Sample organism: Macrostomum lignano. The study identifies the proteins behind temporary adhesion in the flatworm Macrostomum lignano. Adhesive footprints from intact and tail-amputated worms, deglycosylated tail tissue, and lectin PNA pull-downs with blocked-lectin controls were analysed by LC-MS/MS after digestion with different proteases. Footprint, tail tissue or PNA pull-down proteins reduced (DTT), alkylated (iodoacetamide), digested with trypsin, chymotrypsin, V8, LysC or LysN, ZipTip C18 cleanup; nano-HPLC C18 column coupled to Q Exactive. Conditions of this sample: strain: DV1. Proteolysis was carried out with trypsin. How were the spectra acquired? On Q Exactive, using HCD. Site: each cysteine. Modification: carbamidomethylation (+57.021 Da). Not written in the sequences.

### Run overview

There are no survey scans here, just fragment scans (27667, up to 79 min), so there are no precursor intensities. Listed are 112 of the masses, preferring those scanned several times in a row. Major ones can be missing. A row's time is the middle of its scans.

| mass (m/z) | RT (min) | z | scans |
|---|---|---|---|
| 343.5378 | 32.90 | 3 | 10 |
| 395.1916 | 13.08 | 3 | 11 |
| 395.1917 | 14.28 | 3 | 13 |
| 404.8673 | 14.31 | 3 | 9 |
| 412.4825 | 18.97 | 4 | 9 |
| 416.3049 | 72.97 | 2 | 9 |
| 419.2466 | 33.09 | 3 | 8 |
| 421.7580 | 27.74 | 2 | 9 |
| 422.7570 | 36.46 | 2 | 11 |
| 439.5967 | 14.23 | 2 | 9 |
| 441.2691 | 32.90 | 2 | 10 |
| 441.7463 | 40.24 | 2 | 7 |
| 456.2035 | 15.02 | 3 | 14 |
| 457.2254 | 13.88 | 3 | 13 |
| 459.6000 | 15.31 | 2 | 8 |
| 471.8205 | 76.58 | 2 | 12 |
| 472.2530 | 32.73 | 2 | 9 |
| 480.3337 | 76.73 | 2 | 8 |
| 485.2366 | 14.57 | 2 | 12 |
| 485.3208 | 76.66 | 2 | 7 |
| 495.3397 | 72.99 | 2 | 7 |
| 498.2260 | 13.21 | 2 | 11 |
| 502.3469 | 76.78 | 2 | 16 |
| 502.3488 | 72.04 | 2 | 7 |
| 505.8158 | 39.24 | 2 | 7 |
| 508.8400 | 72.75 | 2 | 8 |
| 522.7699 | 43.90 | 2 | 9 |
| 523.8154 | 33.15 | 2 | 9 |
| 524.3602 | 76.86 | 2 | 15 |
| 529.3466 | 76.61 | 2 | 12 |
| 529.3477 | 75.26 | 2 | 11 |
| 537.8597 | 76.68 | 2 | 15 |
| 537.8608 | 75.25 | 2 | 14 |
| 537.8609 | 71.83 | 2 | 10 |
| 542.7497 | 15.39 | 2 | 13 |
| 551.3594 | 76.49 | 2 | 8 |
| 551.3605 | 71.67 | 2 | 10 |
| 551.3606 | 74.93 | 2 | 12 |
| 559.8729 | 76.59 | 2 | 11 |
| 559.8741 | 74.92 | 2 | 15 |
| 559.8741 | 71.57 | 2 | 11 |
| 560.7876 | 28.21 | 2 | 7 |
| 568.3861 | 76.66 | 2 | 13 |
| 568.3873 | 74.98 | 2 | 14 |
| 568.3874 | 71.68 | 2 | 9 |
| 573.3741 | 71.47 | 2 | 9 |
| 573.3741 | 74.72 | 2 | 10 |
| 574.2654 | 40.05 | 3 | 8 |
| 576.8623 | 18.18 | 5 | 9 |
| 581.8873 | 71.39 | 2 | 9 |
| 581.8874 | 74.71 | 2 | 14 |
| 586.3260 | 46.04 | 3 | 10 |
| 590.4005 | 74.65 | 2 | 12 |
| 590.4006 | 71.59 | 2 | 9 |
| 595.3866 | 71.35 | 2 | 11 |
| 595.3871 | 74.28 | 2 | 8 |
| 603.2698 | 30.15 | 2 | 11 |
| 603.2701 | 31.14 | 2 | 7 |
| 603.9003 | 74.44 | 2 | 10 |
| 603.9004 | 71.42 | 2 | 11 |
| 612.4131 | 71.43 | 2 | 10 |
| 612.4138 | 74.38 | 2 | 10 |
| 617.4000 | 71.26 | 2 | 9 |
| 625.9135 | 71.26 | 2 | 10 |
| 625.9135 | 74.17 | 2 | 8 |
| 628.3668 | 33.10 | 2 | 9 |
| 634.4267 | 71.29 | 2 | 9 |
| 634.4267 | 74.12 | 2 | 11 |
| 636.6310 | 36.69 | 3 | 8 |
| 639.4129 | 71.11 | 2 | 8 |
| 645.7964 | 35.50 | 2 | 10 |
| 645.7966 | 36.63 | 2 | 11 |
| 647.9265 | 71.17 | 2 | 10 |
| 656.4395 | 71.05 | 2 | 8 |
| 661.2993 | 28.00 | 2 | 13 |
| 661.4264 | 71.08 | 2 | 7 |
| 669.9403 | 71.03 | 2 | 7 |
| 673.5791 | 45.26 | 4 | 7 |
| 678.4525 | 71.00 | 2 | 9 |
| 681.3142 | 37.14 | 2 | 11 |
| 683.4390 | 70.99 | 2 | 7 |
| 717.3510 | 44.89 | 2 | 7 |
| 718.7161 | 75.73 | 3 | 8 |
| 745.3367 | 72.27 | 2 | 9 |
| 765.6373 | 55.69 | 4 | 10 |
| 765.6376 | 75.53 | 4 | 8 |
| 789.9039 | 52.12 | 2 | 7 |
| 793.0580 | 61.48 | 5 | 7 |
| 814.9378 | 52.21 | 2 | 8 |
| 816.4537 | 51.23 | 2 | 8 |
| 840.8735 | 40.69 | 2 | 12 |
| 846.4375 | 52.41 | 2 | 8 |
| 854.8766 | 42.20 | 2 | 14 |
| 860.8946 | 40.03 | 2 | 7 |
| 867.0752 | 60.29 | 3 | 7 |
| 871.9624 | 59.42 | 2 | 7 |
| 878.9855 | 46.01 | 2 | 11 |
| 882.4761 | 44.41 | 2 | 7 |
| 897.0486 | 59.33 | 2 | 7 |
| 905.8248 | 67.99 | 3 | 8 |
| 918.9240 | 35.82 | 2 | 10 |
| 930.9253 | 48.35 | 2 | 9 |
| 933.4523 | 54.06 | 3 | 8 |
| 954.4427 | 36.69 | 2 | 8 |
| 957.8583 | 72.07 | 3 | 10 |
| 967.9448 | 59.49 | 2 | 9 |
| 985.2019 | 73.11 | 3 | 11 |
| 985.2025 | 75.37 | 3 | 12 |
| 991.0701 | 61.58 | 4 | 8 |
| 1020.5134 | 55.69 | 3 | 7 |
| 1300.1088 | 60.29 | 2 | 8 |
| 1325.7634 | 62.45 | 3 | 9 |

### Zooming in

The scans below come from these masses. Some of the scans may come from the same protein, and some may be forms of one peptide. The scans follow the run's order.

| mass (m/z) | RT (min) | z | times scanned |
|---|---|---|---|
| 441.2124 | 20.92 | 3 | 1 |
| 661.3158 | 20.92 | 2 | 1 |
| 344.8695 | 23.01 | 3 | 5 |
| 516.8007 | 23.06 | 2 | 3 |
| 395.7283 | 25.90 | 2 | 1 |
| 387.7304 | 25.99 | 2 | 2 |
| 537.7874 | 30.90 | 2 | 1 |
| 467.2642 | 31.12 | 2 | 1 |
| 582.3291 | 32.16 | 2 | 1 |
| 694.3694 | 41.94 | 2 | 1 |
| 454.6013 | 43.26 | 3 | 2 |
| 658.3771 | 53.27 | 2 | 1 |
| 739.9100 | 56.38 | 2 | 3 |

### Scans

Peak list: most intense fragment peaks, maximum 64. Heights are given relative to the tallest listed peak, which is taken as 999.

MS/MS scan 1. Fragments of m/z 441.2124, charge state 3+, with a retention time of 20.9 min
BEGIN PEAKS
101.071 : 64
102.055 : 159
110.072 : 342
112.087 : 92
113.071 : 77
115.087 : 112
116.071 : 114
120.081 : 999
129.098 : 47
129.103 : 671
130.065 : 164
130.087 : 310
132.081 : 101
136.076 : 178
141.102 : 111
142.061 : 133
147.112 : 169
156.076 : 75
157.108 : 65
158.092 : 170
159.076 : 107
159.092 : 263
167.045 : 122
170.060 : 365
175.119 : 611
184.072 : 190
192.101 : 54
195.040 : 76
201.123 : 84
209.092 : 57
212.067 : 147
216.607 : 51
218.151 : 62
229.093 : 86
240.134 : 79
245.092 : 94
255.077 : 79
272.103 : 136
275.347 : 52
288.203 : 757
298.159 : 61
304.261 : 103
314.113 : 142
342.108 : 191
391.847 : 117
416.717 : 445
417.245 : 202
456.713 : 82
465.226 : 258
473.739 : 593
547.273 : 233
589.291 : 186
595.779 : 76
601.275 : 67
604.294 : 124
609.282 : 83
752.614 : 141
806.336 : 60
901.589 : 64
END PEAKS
Assignment: NNFNSRGDELR
How sure: very strong, 99%
From: 60S ribosomal protein L7a (BOX15_Mlig021648g1, A0A267FBS2)
Assigned peaks: 102.06 -> imm. E, 112.09 -> imm. R-NH3, 120.08 -> imm. F, 157.11 -> y1-H2O+, 158.09 -> y1-NH3+, 175.12 -> y1+, 212.07 -> b2-NH3+, 229.09 -> b2+, 288.20 -> y2+, 416.72 -> y7++, 417.25 -> y3+, 465.23 -> y8-NH3++, 473.74 -> y8++, 547.27 -> y9++, 589.29 -> y5+, 595.78 -> y10-NH3++, 604.29 -> y10++

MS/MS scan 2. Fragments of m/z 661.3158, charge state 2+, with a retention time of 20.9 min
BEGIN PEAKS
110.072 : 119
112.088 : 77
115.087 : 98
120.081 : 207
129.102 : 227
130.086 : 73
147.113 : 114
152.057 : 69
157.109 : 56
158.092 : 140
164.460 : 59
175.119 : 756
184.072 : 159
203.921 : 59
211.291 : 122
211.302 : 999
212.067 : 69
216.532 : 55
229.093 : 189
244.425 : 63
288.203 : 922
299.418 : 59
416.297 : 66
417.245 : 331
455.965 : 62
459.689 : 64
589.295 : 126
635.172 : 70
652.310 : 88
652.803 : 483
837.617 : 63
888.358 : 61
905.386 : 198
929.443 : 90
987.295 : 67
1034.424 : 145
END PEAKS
The same neutral mass as scan 1, at another charge and at about the same time. Recurring here: that scan's b2+, y1+, y2+, y3+ and y5+.
Assignment: NNFNSRGDELR
How sure: very strong, 99%
From: 60S ribosomal protein L7a (BOX15_Mlig021648g1, A0A267FBS2)
Assigned peaks: 112.09 -> imm. R-NH3, 120.08 -> imm. F, 157.11 -> y1-H2O+, 158.09 -> y1-NH3+, 175.12 -> y1+, 212.07 -> b2-NH3+, 229.09 -> b2+, 288.20 -> y2+, 417.25 -> y3+, 589.30 -> y5+, 652.31 -> parent-H2O++, 652.80 -> parent-NH3++, 888.36 -> b8-NH3+, 905.39 -> b8+, 929.44 -> y8-NH3+, 1034.42 -> b9+

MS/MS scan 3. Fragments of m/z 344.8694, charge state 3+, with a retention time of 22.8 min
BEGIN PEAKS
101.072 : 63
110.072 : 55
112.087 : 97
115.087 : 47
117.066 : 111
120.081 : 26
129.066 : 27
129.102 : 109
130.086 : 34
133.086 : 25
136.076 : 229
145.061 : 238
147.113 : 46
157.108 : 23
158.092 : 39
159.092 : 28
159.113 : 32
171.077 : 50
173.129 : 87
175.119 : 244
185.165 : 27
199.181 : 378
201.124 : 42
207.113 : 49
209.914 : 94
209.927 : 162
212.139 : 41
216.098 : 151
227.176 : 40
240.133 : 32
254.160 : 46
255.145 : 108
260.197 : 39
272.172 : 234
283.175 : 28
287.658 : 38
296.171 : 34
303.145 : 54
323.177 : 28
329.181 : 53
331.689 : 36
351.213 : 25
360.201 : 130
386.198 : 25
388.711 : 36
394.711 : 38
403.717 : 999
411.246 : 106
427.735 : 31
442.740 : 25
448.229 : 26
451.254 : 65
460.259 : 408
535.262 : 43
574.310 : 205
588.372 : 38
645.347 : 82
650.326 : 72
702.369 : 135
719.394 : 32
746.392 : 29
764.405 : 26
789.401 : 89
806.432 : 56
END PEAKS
Assignment: LLSGAYRPR
How sure: very strong, 99%
From: EF-hand domain-containing protein (BOX15_Mlig017357g1, A0A267GMJ3)
Assigned peaks: 101.07 -> int(GA-CO), 112.09 -> imm. R-NH3, 117.07 -> int(SG-CO), 129.07 -> int(GA), 136.08 -> imm. Y, 145.06 -> int(SG), 157.11 -> y1-H2O+, 158.09 -> y1-NH3+, 173.13 -> int(LS-CO), 175.12 -> y1+, 199.18 -> a2+, 201.12 -> int(LS), 216.10 -> int(SGA), 227.18 -> b2+, 254.16 -> y2-H2O+, 255.15 -> y2-NH3+, 272.17 -> y2+, 287.66 -> y4-NH3++, 296.17 -> y4++, 323.18 -> y5-NH3++, 329.18 -> int(LSGA), 331.69 -> y5++, 360.20 -> y6++, 394.71 -> y7-H2O++, 403.72 -> y7++, 411.25 -> y3-NH3+, 448.23 -> int(GAYR), 451.25 -> y8-H2O++, 460.26 -> y8++, 574.31 -> y4-NH3+, 645.35 -> y5-NH3+, 702.37 -> y6-NH3+, 719.39 -> y6+, 789.40 -> y7-NH3+, 806.43 -> y7+

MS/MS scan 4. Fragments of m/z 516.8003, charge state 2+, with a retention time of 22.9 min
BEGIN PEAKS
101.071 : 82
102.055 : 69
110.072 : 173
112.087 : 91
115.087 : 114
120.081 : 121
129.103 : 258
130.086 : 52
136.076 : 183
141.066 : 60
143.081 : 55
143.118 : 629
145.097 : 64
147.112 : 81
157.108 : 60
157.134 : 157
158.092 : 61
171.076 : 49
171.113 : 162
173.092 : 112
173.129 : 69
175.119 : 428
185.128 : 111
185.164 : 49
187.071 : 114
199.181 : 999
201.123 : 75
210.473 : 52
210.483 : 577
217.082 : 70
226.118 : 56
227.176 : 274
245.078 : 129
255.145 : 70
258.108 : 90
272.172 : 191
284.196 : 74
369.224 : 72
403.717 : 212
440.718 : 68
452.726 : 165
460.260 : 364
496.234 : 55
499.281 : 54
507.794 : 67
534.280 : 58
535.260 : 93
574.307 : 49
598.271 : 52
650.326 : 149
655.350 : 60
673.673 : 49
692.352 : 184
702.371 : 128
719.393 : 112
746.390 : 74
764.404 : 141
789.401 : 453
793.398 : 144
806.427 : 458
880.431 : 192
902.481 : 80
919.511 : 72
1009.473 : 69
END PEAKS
Same neutral mass as scan 3, at another charge and at about the same time. The peaks in common include scan 3's b2+, y1+, y2+, y6+, y7+, y7++ and y8++.
Assignment: LLSGAYRPR
How sure: very strong, 98%
From: EF-hand domain-containing protein (BOX15_Mlig017357g1, A0A267GMJ3)
Assigned peaks: 112.09 -> imm. R-NH3, 136.08 -> imm. Y, 157.11 -> y1-H2O+, 158.09 -> y1-NH3+, 173.13 -> int(LS-CO), 175.12 -> y1+, 199.18 -> a2+, 201.12 -> int(LS), 227.18 -> b2+, 255.15 -> y2-NH3+, 272.17 -> y2+, 403.72 -> y7++, 460.26 -> y8++, 507.79 -> parent-H2O++, 574.31 -> y4-NH3+, 702.37 -> y6-NH3+, 719.39 -> y6+, 789.40 -> y7-NH3+, 806.43 -> y7+, 902.48 -> y8-NH3+, 919.51 -> y8+

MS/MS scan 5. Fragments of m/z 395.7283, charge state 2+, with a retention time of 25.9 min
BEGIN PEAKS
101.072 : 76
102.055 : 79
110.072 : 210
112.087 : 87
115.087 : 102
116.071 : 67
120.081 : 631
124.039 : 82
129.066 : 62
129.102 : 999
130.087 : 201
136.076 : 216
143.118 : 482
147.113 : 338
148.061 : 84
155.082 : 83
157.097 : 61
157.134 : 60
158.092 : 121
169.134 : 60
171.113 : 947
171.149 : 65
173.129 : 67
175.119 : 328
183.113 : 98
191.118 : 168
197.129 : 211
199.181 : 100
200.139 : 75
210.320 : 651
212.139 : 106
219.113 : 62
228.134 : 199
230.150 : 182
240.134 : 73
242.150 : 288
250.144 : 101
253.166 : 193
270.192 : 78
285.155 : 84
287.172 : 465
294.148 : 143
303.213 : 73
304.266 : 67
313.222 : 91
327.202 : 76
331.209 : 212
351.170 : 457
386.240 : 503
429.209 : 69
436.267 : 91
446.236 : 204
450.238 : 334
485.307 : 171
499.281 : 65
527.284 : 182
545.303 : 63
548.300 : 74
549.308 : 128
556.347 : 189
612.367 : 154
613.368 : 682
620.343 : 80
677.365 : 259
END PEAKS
Assignment: LGAVVGM(+15.99)K
How sure: very strong, 99%
From: 60S ribosomal protein L7a (BOX15_Mlig021648g1, A0A267FBS2)
Assigned peaks: 129.10 -> y1-H2O+, 130.09 -> y1-NH3+, 143.12 -> a2+, 147.11 -> y1+, 171.11 -> b2+, 228.13 -> int(GAV), 230.15 -> y2-CH4SO+, 242.15 -> b3+, 287.17 -> y3-CH4SO+, 294.15 -> y2+, 327.20 -> int(GAVV), 351.17 -> y3+, 386.24 -> y4-CH4SO+, 450.24 -> y4+, 485.31 -> y5-CH4SO+, 549.31 -> y5+, 556.35 -> y6-CH4SO+, 613.37 -> y7-CH4SO+, 620.34 -> y6+, 677.37 -> y7+

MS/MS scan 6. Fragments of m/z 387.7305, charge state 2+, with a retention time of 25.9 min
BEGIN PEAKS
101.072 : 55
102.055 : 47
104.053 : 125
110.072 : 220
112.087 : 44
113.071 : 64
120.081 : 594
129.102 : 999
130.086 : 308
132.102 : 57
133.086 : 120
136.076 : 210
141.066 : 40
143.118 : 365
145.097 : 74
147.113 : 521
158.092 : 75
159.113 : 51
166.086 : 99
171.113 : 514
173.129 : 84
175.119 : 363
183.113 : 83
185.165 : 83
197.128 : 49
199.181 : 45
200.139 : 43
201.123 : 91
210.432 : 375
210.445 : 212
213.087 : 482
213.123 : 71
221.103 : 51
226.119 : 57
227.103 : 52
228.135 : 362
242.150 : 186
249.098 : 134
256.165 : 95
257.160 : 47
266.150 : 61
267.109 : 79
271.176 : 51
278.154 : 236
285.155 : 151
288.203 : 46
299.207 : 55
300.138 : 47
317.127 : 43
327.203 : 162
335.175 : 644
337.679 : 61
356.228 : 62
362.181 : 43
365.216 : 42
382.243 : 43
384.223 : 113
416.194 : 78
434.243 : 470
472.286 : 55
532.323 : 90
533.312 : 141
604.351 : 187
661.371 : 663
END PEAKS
Against scan 5, this peptide measures about 16.00 Da lighter. Shared peaks include that scan's b2+, b3+ and y1+. Shifted by that mass: that scan's y2+ to 278.15, y3+ to 335.18, y4+ to 434.24, y5+ to 533.31, y6+ to 604.35.
Assignment: LGAVVGMK
How sure: very strong, 99%
From: 60S ribosomal protein L7a (BOX15_Mlig021648g1, A0A267FBS2)
Assigned peaks: 104.05 -> imm. M, 129.10 -> y1-H2O+, 130.09 -> y1-NH3+, 143.12 -> a2+, 147.11 -> y1+, 171.11 -> b2+, 228.14 -> int(GAV), 242.15 -> b3+, 256.17 -> int(VVG), 278.15 -> y2+, 327.20 -> int(GAVV), 335.18 -> y3+, 434.24 -> y4+, 533.31 -> y5+, 604.35 -> y6+, 661.37 -> y7+

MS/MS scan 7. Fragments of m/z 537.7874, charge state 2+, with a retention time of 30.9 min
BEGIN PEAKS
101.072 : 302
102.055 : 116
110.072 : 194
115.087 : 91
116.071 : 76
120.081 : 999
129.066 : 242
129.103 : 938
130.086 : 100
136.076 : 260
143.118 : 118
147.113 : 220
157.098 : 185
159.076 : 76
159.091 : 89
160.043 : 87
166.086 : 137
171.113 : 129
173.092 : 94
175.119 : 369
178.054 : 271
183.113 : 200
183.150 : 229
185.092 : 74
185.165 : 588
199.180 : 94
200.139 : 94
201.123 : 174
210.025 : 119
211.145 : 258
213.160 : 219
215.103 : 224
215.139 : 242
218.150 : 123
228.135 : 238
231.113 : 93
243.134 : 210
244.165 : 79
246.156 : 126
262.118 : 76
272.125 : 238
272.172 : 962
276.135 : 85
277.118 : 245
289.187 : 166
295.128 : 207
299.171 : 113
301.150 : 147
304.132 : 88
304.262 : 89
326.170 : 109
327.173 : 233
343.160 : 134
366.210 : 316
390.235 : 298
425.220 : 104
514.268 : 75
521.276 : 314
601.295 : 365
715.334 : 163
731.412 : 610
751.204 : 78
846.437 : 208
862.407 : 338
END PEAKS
Assignment: QGRTASDLAR
How sure: weak, 40%
Close rivals: IVFNPEEAR - very weak, 20%; something unlisted - weak, 40%
The evidence is split between these peptides.
From: Protein kinase domain-containing protein (BOX15_Mlig033155g1, A0A267FP58), if the peptide is right
Assigned peaks, assuming the first: 101.07 -> a1+, 175.12 -> y1+, 246.16 -> y2+, 425.22 -> b4-H2O+, 514.27 -> b5+, 601.30 -> b6+

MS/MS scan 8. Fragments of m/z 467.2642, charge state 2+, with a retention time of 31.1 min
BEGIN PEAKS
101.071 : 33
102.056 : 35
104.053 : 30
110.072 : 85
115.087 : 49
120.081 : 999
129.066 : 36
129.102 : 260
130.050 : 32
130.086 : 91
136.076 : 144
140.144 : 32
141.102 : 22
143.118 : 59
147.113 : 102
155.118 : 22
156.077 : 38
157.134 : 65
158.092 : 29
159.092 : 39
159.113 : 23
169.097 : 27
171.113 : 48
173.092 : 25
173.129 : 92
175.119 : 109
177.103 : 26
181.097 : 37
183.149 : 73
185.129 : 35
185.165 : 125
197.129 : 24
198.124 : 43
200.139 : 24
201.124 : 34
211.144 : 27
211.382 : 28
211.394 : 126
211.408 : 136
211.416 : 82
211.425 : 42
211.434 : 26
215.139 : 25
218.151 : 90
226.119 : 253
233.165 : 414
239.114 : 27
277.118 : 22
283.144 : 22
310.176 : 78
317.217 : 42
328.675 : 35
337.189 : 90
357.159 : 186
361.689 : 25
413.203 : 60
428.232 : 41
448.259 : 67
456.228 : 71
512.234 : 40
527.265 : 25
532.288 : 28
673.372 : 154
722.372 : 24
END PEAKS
Assignment: FIPQMVAK
How sure: strong, 90%
From: Dolichol-phosphate mannosyltransferase subunit 1 (BOX15_Mlig013985g1, A0A267EN52)
Assigned peaks: 101.07 -> imm. Q, 104.05 -> imm. M, 120.08 -> imm. F, 129.10 -> y1-H2O+, 130.09 -> y1-NH3+, 143.12 -> int(VA-CO), 147.11 -> y1+, 171.11 -> int(VA), 183.15 -> int(IP-CO), 198.12 -> int(PQ-CO), 200.14 -> y2-H2O+, 201.12 -> y2-NH3+, 211.14 -> int(IP), 218.15 -> y2+, 226.12 -> int(PQ), 233.17 -> a2+, 317.22 -> y3+, 328.68 -> y6-NH3++, 337.19 -> y6++, 357.16 -> int(PQM), 448.26 -> y4+, 456.23 -> int(PQMV), 527.27 -> int(PQMVA), 673.37 -> y6+

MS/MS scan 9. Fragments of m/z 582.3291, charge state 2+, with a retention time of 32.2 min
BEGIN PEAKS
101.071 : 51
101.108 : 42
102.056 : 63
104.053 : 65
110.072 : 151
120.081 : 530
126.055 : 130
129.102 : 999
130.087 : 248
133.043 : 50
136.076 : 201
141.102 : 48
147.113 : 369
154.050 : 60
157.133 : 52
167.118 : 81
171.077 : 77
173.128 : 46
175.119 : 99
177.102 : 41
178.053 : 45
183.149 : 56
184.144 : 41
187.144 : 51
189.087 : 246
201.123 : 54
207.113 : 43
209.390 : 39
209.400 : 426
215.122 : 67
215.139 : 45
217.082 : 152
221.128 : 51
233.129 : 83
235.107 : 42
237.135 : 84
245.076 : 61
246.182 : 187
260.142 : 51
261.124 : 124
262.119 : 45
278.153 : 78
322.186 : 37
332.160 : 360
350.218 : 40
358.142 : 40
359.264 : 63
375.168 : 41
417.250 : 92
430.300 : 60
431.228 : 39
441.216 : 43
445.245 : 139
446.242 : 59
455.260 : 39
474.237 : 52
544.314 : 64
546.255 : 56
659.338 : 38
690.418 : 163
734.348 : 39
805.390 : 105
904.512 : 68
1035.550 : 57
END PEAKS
Assignment: KMDVPYAIVK
How sure: very strong, 99%
From: 60S ribosomal protein L7a (BOX15_Mlig021648g1, A0A267FBS2)
Assigned peaks: 101.11 -> a1+, 104.05 -> imm. M, 129.10 -> y1-H2O+, 130.09 -> y1-NH3+, 136.08 -> imm. Y, 147.11 -> y1+, 246.18 -> y2+, 260.14 -> b2+, 332.16 -> int(PYA), 358.14 -> b3-NH3+, 359.26 -> y3+, 375.17 -> b3+, 430.30 -> y4+, 431.23 -> int(VPYA), 445.25 -> int(PYAI), 446.24 -> a4+, 474.24 -> b4+, 544.31 -> int(PYAIV), 690.42 -> y6+, 734.35 -> b6+, 805.39 -> b7+, 904.51 -> y8+, 1035.55 -> y9+

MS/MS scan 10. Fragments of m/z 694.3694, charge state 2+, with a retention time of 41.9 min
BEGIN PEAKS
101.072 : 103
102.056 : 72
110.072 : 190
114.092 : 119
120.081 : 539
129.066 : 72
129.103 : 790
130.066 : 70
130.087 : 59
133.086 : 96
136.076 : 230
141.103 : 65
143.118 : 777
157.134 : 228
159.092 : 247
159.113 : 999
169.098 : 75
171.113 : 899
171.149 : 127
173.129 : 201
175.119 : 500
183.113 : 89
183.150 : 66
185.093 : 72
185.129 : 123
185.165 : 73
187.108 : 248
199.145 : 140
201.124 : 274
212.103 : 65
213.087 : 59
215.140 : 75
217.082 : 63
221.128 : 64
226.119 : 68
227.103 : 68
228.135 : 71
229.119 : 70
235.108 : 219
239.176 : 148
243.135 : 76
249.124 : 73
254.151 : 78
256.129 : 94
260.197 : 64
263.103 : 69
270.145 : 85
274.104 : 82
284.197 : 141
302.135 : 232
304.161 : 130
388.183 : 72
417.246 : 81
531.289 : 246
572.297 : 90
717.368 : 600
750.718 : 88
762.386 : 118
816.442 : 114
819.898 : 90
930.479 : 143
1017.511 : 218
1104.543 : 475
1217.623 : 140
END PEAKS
Assignment: VALSSNVWNLER
How sure: very strong, 99%
From: E2 ubiquitin-conjugating enzyme (BOX15_Mlig019900g1, A0A267DXQ9)
Assigned peaks: 102.06 -> imm. E, 143.12 -> a2+, 159.09 -> imm. W, 171.11 -> b2+, 175.12 -> y1+, 284.20 -> b3+, 304.16 -> y2+, 388.18 -> int(SSNV), 417.25 -> y3+, 531.29 -> y4+, 717.37 -> y5+, 816.44 -> y6+, 930.48 -> y7+, 1017.51 -> y8+, 1104.54 -> y9+, 1217.62 -> y10+

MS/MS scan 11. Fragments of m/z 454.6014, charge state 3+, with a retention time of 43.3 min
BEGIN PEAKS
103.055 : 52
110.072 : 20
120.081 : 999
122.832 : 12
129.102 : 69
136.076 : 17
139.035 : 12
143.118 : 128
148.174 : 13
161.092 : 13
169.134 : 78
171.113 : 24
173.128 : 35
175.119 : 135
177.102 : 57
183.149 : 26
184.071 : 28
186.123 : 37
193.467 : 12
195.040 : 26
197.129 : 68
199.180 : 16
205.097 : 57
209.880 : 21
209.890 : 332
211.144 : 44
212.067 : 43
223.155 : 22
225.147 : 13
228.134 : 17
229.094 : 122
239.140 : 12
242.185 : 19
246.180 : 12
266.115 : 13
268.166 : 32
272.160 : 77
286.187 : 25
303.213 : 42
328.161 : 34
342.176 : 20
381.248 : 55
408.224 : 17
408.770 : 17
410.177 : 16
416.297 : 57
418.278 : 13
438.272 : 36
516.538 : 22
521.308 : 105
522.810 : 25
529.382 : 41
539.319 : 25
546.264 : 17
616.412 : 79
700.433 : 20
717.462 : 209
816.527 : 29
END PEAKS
Assignment: FGINNVTSLIKR
How sure: very strong, 99%
From: 60S ribosomal protein L7a (BOX15_Mlig021648g1, A0A267FBS2)
Assigned peaks: 120.08 -> imm. F, 143.12 -> int(GI-CO), 171.11 -> int(GI), 175.12 -> y1+, 177.10 -> a2+, 205.10 -> b2+, 228.13 -> int(IN), 229.09 -> int(NN), 242.19 -> int(IK), 286.19 -> y2-NH3+, 303.21 -> y2+, 328.16 -> int(NNV), 342.18 -> int(INN), 408.77 -> y7++, 416.30 -> y3+, 522.81 -> y9++, 529.38 -> y4+, 546.26 -> b5+, 616.41 -> y5+, 700.43 -> y6-NH3+, 717.46 -> y6+, 816.53 -> y7+

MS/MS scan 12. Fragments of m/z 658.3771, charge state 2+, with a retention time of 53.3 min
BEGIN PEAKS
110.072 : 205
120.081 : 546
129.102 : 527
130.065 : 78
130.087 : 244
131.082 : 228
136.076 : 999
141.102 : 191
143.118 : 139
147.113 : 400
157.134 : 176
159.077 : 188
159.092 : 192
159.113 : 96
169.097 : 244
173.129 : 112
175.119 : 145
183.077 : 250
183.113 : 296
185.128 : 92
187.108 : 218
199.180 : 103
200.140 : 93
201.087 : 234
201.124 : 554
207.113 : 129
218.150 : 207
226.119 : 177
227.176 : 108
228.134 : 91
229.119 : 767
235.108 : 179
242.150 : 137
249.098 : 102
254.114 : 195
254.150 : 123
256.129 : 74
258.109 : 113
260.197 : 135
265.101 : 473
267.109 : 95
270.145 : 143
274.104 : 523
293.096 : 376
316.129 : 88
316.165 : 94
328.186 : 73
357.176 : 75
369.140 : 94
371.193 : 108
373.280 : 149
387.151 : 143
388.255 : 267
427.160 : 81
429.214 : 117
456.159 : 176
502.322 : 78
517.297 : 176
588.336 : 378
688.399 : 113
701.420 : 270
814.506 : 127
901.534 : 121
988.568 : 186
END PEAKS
Assignment: LDVSSLIAEGLAK
How sure: very strong, 99%
From: Mitochondrial import inner membrane translocase subunit (BOX15_Mlig005589g1, A0A267GB99)
Assigned peaks: 129.10 -> y1-H2O+, 130.09 -> y1-NH3+, 147.11 -> y1+, 200.14 -> y2-H2O+, 201.12 -> a2+, 218.15 -> y2+, 229.12 -> b2+, 242.15 -> int(GLA), 258.11 -> int(AEG), 328.19 -> b3+, 371.19 -> int(IAEG), 388.26 -> y4+, 517.30 -> y5+, 588.34 -> y6+, 701.42 -> y7+, 814.51 -> y8+, 901.53 -> y9+, 988.57 -> y10+

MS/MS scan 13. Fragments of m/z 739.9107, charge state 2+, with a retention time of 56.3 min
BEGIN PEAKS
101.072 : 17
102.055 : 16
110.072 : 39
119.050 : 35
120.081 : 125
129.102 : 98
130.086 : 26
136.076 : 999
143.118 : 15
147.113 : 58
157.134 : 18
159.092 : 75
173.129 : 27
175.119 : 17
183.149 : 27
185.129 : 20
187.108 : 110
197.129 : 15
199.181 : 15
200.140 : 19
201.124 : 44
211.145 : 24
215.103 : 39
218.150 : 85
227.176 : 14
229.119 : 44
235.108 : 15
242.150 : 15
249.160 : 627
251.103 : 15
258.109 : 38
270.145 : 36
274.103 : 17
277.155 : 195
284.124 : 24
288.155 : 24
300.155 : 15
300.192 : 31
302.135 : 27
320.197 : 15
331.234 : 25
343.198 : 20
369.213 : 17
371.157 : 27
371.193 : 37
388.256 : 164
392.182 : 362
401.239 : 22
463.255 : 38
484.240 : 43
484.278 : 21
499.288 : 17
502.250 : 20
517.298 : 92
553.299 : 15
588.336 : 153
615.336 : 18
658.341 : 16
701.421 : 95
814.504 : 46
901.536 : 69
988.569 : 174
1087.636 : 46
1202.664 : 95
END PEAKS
Relative to scan 12, the neutral mass is about 163.07 Da heavier. The peaks in common include scan 12's y2+, y4+, y5+, y6+, y7+, y8+, y9+ and y10+. Moved by the same mass: that scan's b2+ to 392.18 (b3+ here).
Assignment: YLDVSSLIAEGLAK
How sure: very strong, 99%
From: Mitochondrial import inner membrane translocase subunit (BOX15_Mlig005589g1, A0A267GB99)
Assigned peaks: 102.06 -> imm. E, 129.10 -> y1-H2O+, 130.09 -> y1-NH3+, 136.08 -> imm. Y, 147.11 -> y1+, 157.13 -> int(IA-CO), 185.13 -> int(IA), 187.11 -> int(VS), 199.18 -> int(LI-CO), 200.14 -> y2-H2O+, 201.12 -> y2-NH3+, 215.10 -> int(DV), 218.15 -> y2+, 227.18 -> int(LI), 229.12 -> int(LD), 242.15 -> int(GLA), 249.16 -> a2+, 258.11 -> int(AEG), 270.15 -> int(SSL-H2O), 277.16 -> b2+, 284.12 -> int(DVS-H2O), 288.16 -> int(SSL), 300.16 -> int(EGL), 302.14 -> int(DVS), 331.23 -> y3+, 371.19 -> int(IAEG), 388.26 -> y4+, 392.18 -> b3+, 401.24 -> int(SSLI), 499.29 -> y5-H2O+, 517.30 -> y5+, 588.34 -> y6+, 701.42 -> y7+, 814.50 -> y8+, 901.54 -> y9+, 988.57 -> y10+, 1087.64 -> y11+, 1202.66 -> y12+

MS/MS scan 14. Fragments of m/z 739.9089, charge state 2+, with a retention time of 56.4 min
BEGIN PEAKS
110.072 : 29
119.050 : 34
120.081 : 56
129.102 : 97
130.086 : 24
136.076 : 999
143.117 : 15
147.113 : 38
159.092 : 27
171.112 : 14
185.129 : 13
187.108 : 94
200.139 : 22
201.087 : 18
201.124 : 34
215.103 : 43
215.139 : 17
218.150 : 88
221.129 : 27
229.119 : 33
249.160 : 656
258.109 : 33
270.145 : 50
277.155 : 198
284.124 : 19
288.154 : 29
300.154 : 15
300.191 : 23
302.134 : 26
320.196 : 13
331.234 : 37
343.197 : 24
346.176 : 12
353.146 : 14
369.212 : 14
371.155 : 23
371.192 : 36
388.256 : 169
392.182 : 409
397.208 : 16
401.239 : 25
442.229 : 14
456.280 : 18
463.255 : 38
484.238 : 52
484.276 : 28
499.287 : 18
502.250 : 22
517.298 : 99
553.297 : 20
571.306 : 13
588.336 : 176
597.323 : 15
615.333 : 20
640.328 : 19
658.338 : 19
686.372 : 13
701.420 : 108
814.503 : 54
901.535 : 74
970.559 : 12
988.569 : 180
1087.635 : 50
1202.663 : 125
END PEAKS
Same precursor as scan 13 and at about the same time. The peaks in common include that scan's y5+, y6+, y7+, y8+, y9+, y10+, y11+ and y12+.
Assignment: YLDVSSLIAEGLAK
How sure: very strong, 99%
From: Mitochondrial import inner membrane translocase subunit (BOX15_Mlig005589g1, A0A267GB99)
Assigned peaks: 129.10 -> y1-H2O+, 130.09 -> y1-NH3+, 136.08 -> imm. Y, 143.12 -> int(GL-CO), 147.11 -> y1+, 171.11 -> int(GL), 185.13 -> int(IA), 187.11 -> int(VS), 200.14 -> y2-H2O+, 201.09 -> int(AE), 201.12 -> y2-NH3+, 215.10 -> int(DV), 218.15 -> y2+, 229.12 -> int(LD), 249.16 -> a2+, 258.11 -> int(AEG), 270.15 -> int(SSL-H2O), 277.16 -> b2+, 284.12 -> int(DVS-H2O), 288.15 -> int(SSL), 300.15 -> int(EGL), 302.13 -> int(DVS), 331.23 -> y3+, 371.19 -> int(IAEG), 388.26 -> y4+, 392.18 -> b3+, 401.24 -> int(SSLI), 499.29 -> y5-H2O+, 517.30 -> y5+, 571.31 -> y6-NH3+, 588.34 -> y6+, 701.42 -> y7+, 814.50 -> y8+, 901.54 -> y9+, 970.56 -> y10-H2O+, 988.57 -> y10+, 1087.64 -> y11+, 1202.66 -> y12+

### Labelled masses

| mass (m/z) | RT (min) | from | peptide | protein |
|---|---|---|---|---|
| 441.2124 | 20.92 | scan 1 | NNFNSRGDELR | 60S ribosomal protein L7a (A0A267FBS2) |
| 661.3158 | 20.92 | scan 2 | NNFNSRGDELR | 60S ribosomal protein L7a (A0A267FBS2) |
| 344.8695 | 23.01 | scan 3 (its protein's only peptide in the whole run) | LLSGAYRPR | EF-hand domain-containing protein (A0A267GMJ3) (rests on one peptide) |
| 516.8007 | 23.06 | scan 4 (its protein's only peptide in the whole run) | LLSGAYRPR | EF-hand domain-containing protein (A0A267GMJ3) (rests on one peptide) |
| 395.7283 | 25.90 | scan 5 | LGAVVGM(+15.99)K | 60S ribosomal protein L7a (A0A267FBS2) |
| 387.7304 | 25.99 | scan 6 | LGAVVGMK | 60S ribosomal protein L7a (A0A267FBS2) |
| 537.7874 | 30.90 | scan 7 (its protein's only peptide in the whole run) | QGRTASDLAR (only a guess) | Protein kinase domain-containing protein (A0A267FP58), if the peptide is right (rests on one peptide) |
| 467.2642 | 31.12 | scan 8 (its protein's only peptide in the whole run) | FIPQMVAK | Dolichol-phosphate mannosyltransferase subunit 1 (A0A267EN52) (rests on one peptide) |
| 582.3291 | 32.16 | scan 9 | KMDVPYAIVK | 60S ribosomal protein L7a (A0A267FBS2) |
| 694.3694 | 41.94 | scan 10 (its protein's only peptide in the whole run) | VALSSNVWNLER | E2 ubiquitin-conjugating enzyme (A0A267DXQ9) (rests on one peptide) |
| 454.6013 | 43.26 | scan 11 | FGINNVTSLIKR | 60S ribosomal protein L7a (A0A267FBS2) |
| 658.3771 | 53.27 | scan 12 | LDVSSLIAEGLAK | Mitochondrial import inner membrane translocase subunit (A0A267GB99) |
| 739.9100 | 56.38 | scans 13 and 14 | YLDVSSLIAEGLAK | Mitochondrial import inner membrane translocase subunit (A0A267GB99) |

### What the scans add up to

- Scans 1, 2, 5, 6, 9 and 11: 4 peptides of 60S ribosomal protein L7a (BOX15_Mlig021648g1, A0A267FBS2). These scans cover residues 142-153, 180-189, 194-201 and 228-238 of its 270 residues.
- Scans 12, 13 and 14: 2 peptides of Mitochondrial import inner membrane translocase subunit (BOX15_Mlig005589g1, A0A267GB99). These scans cover residues 106-119 of its 124 residues.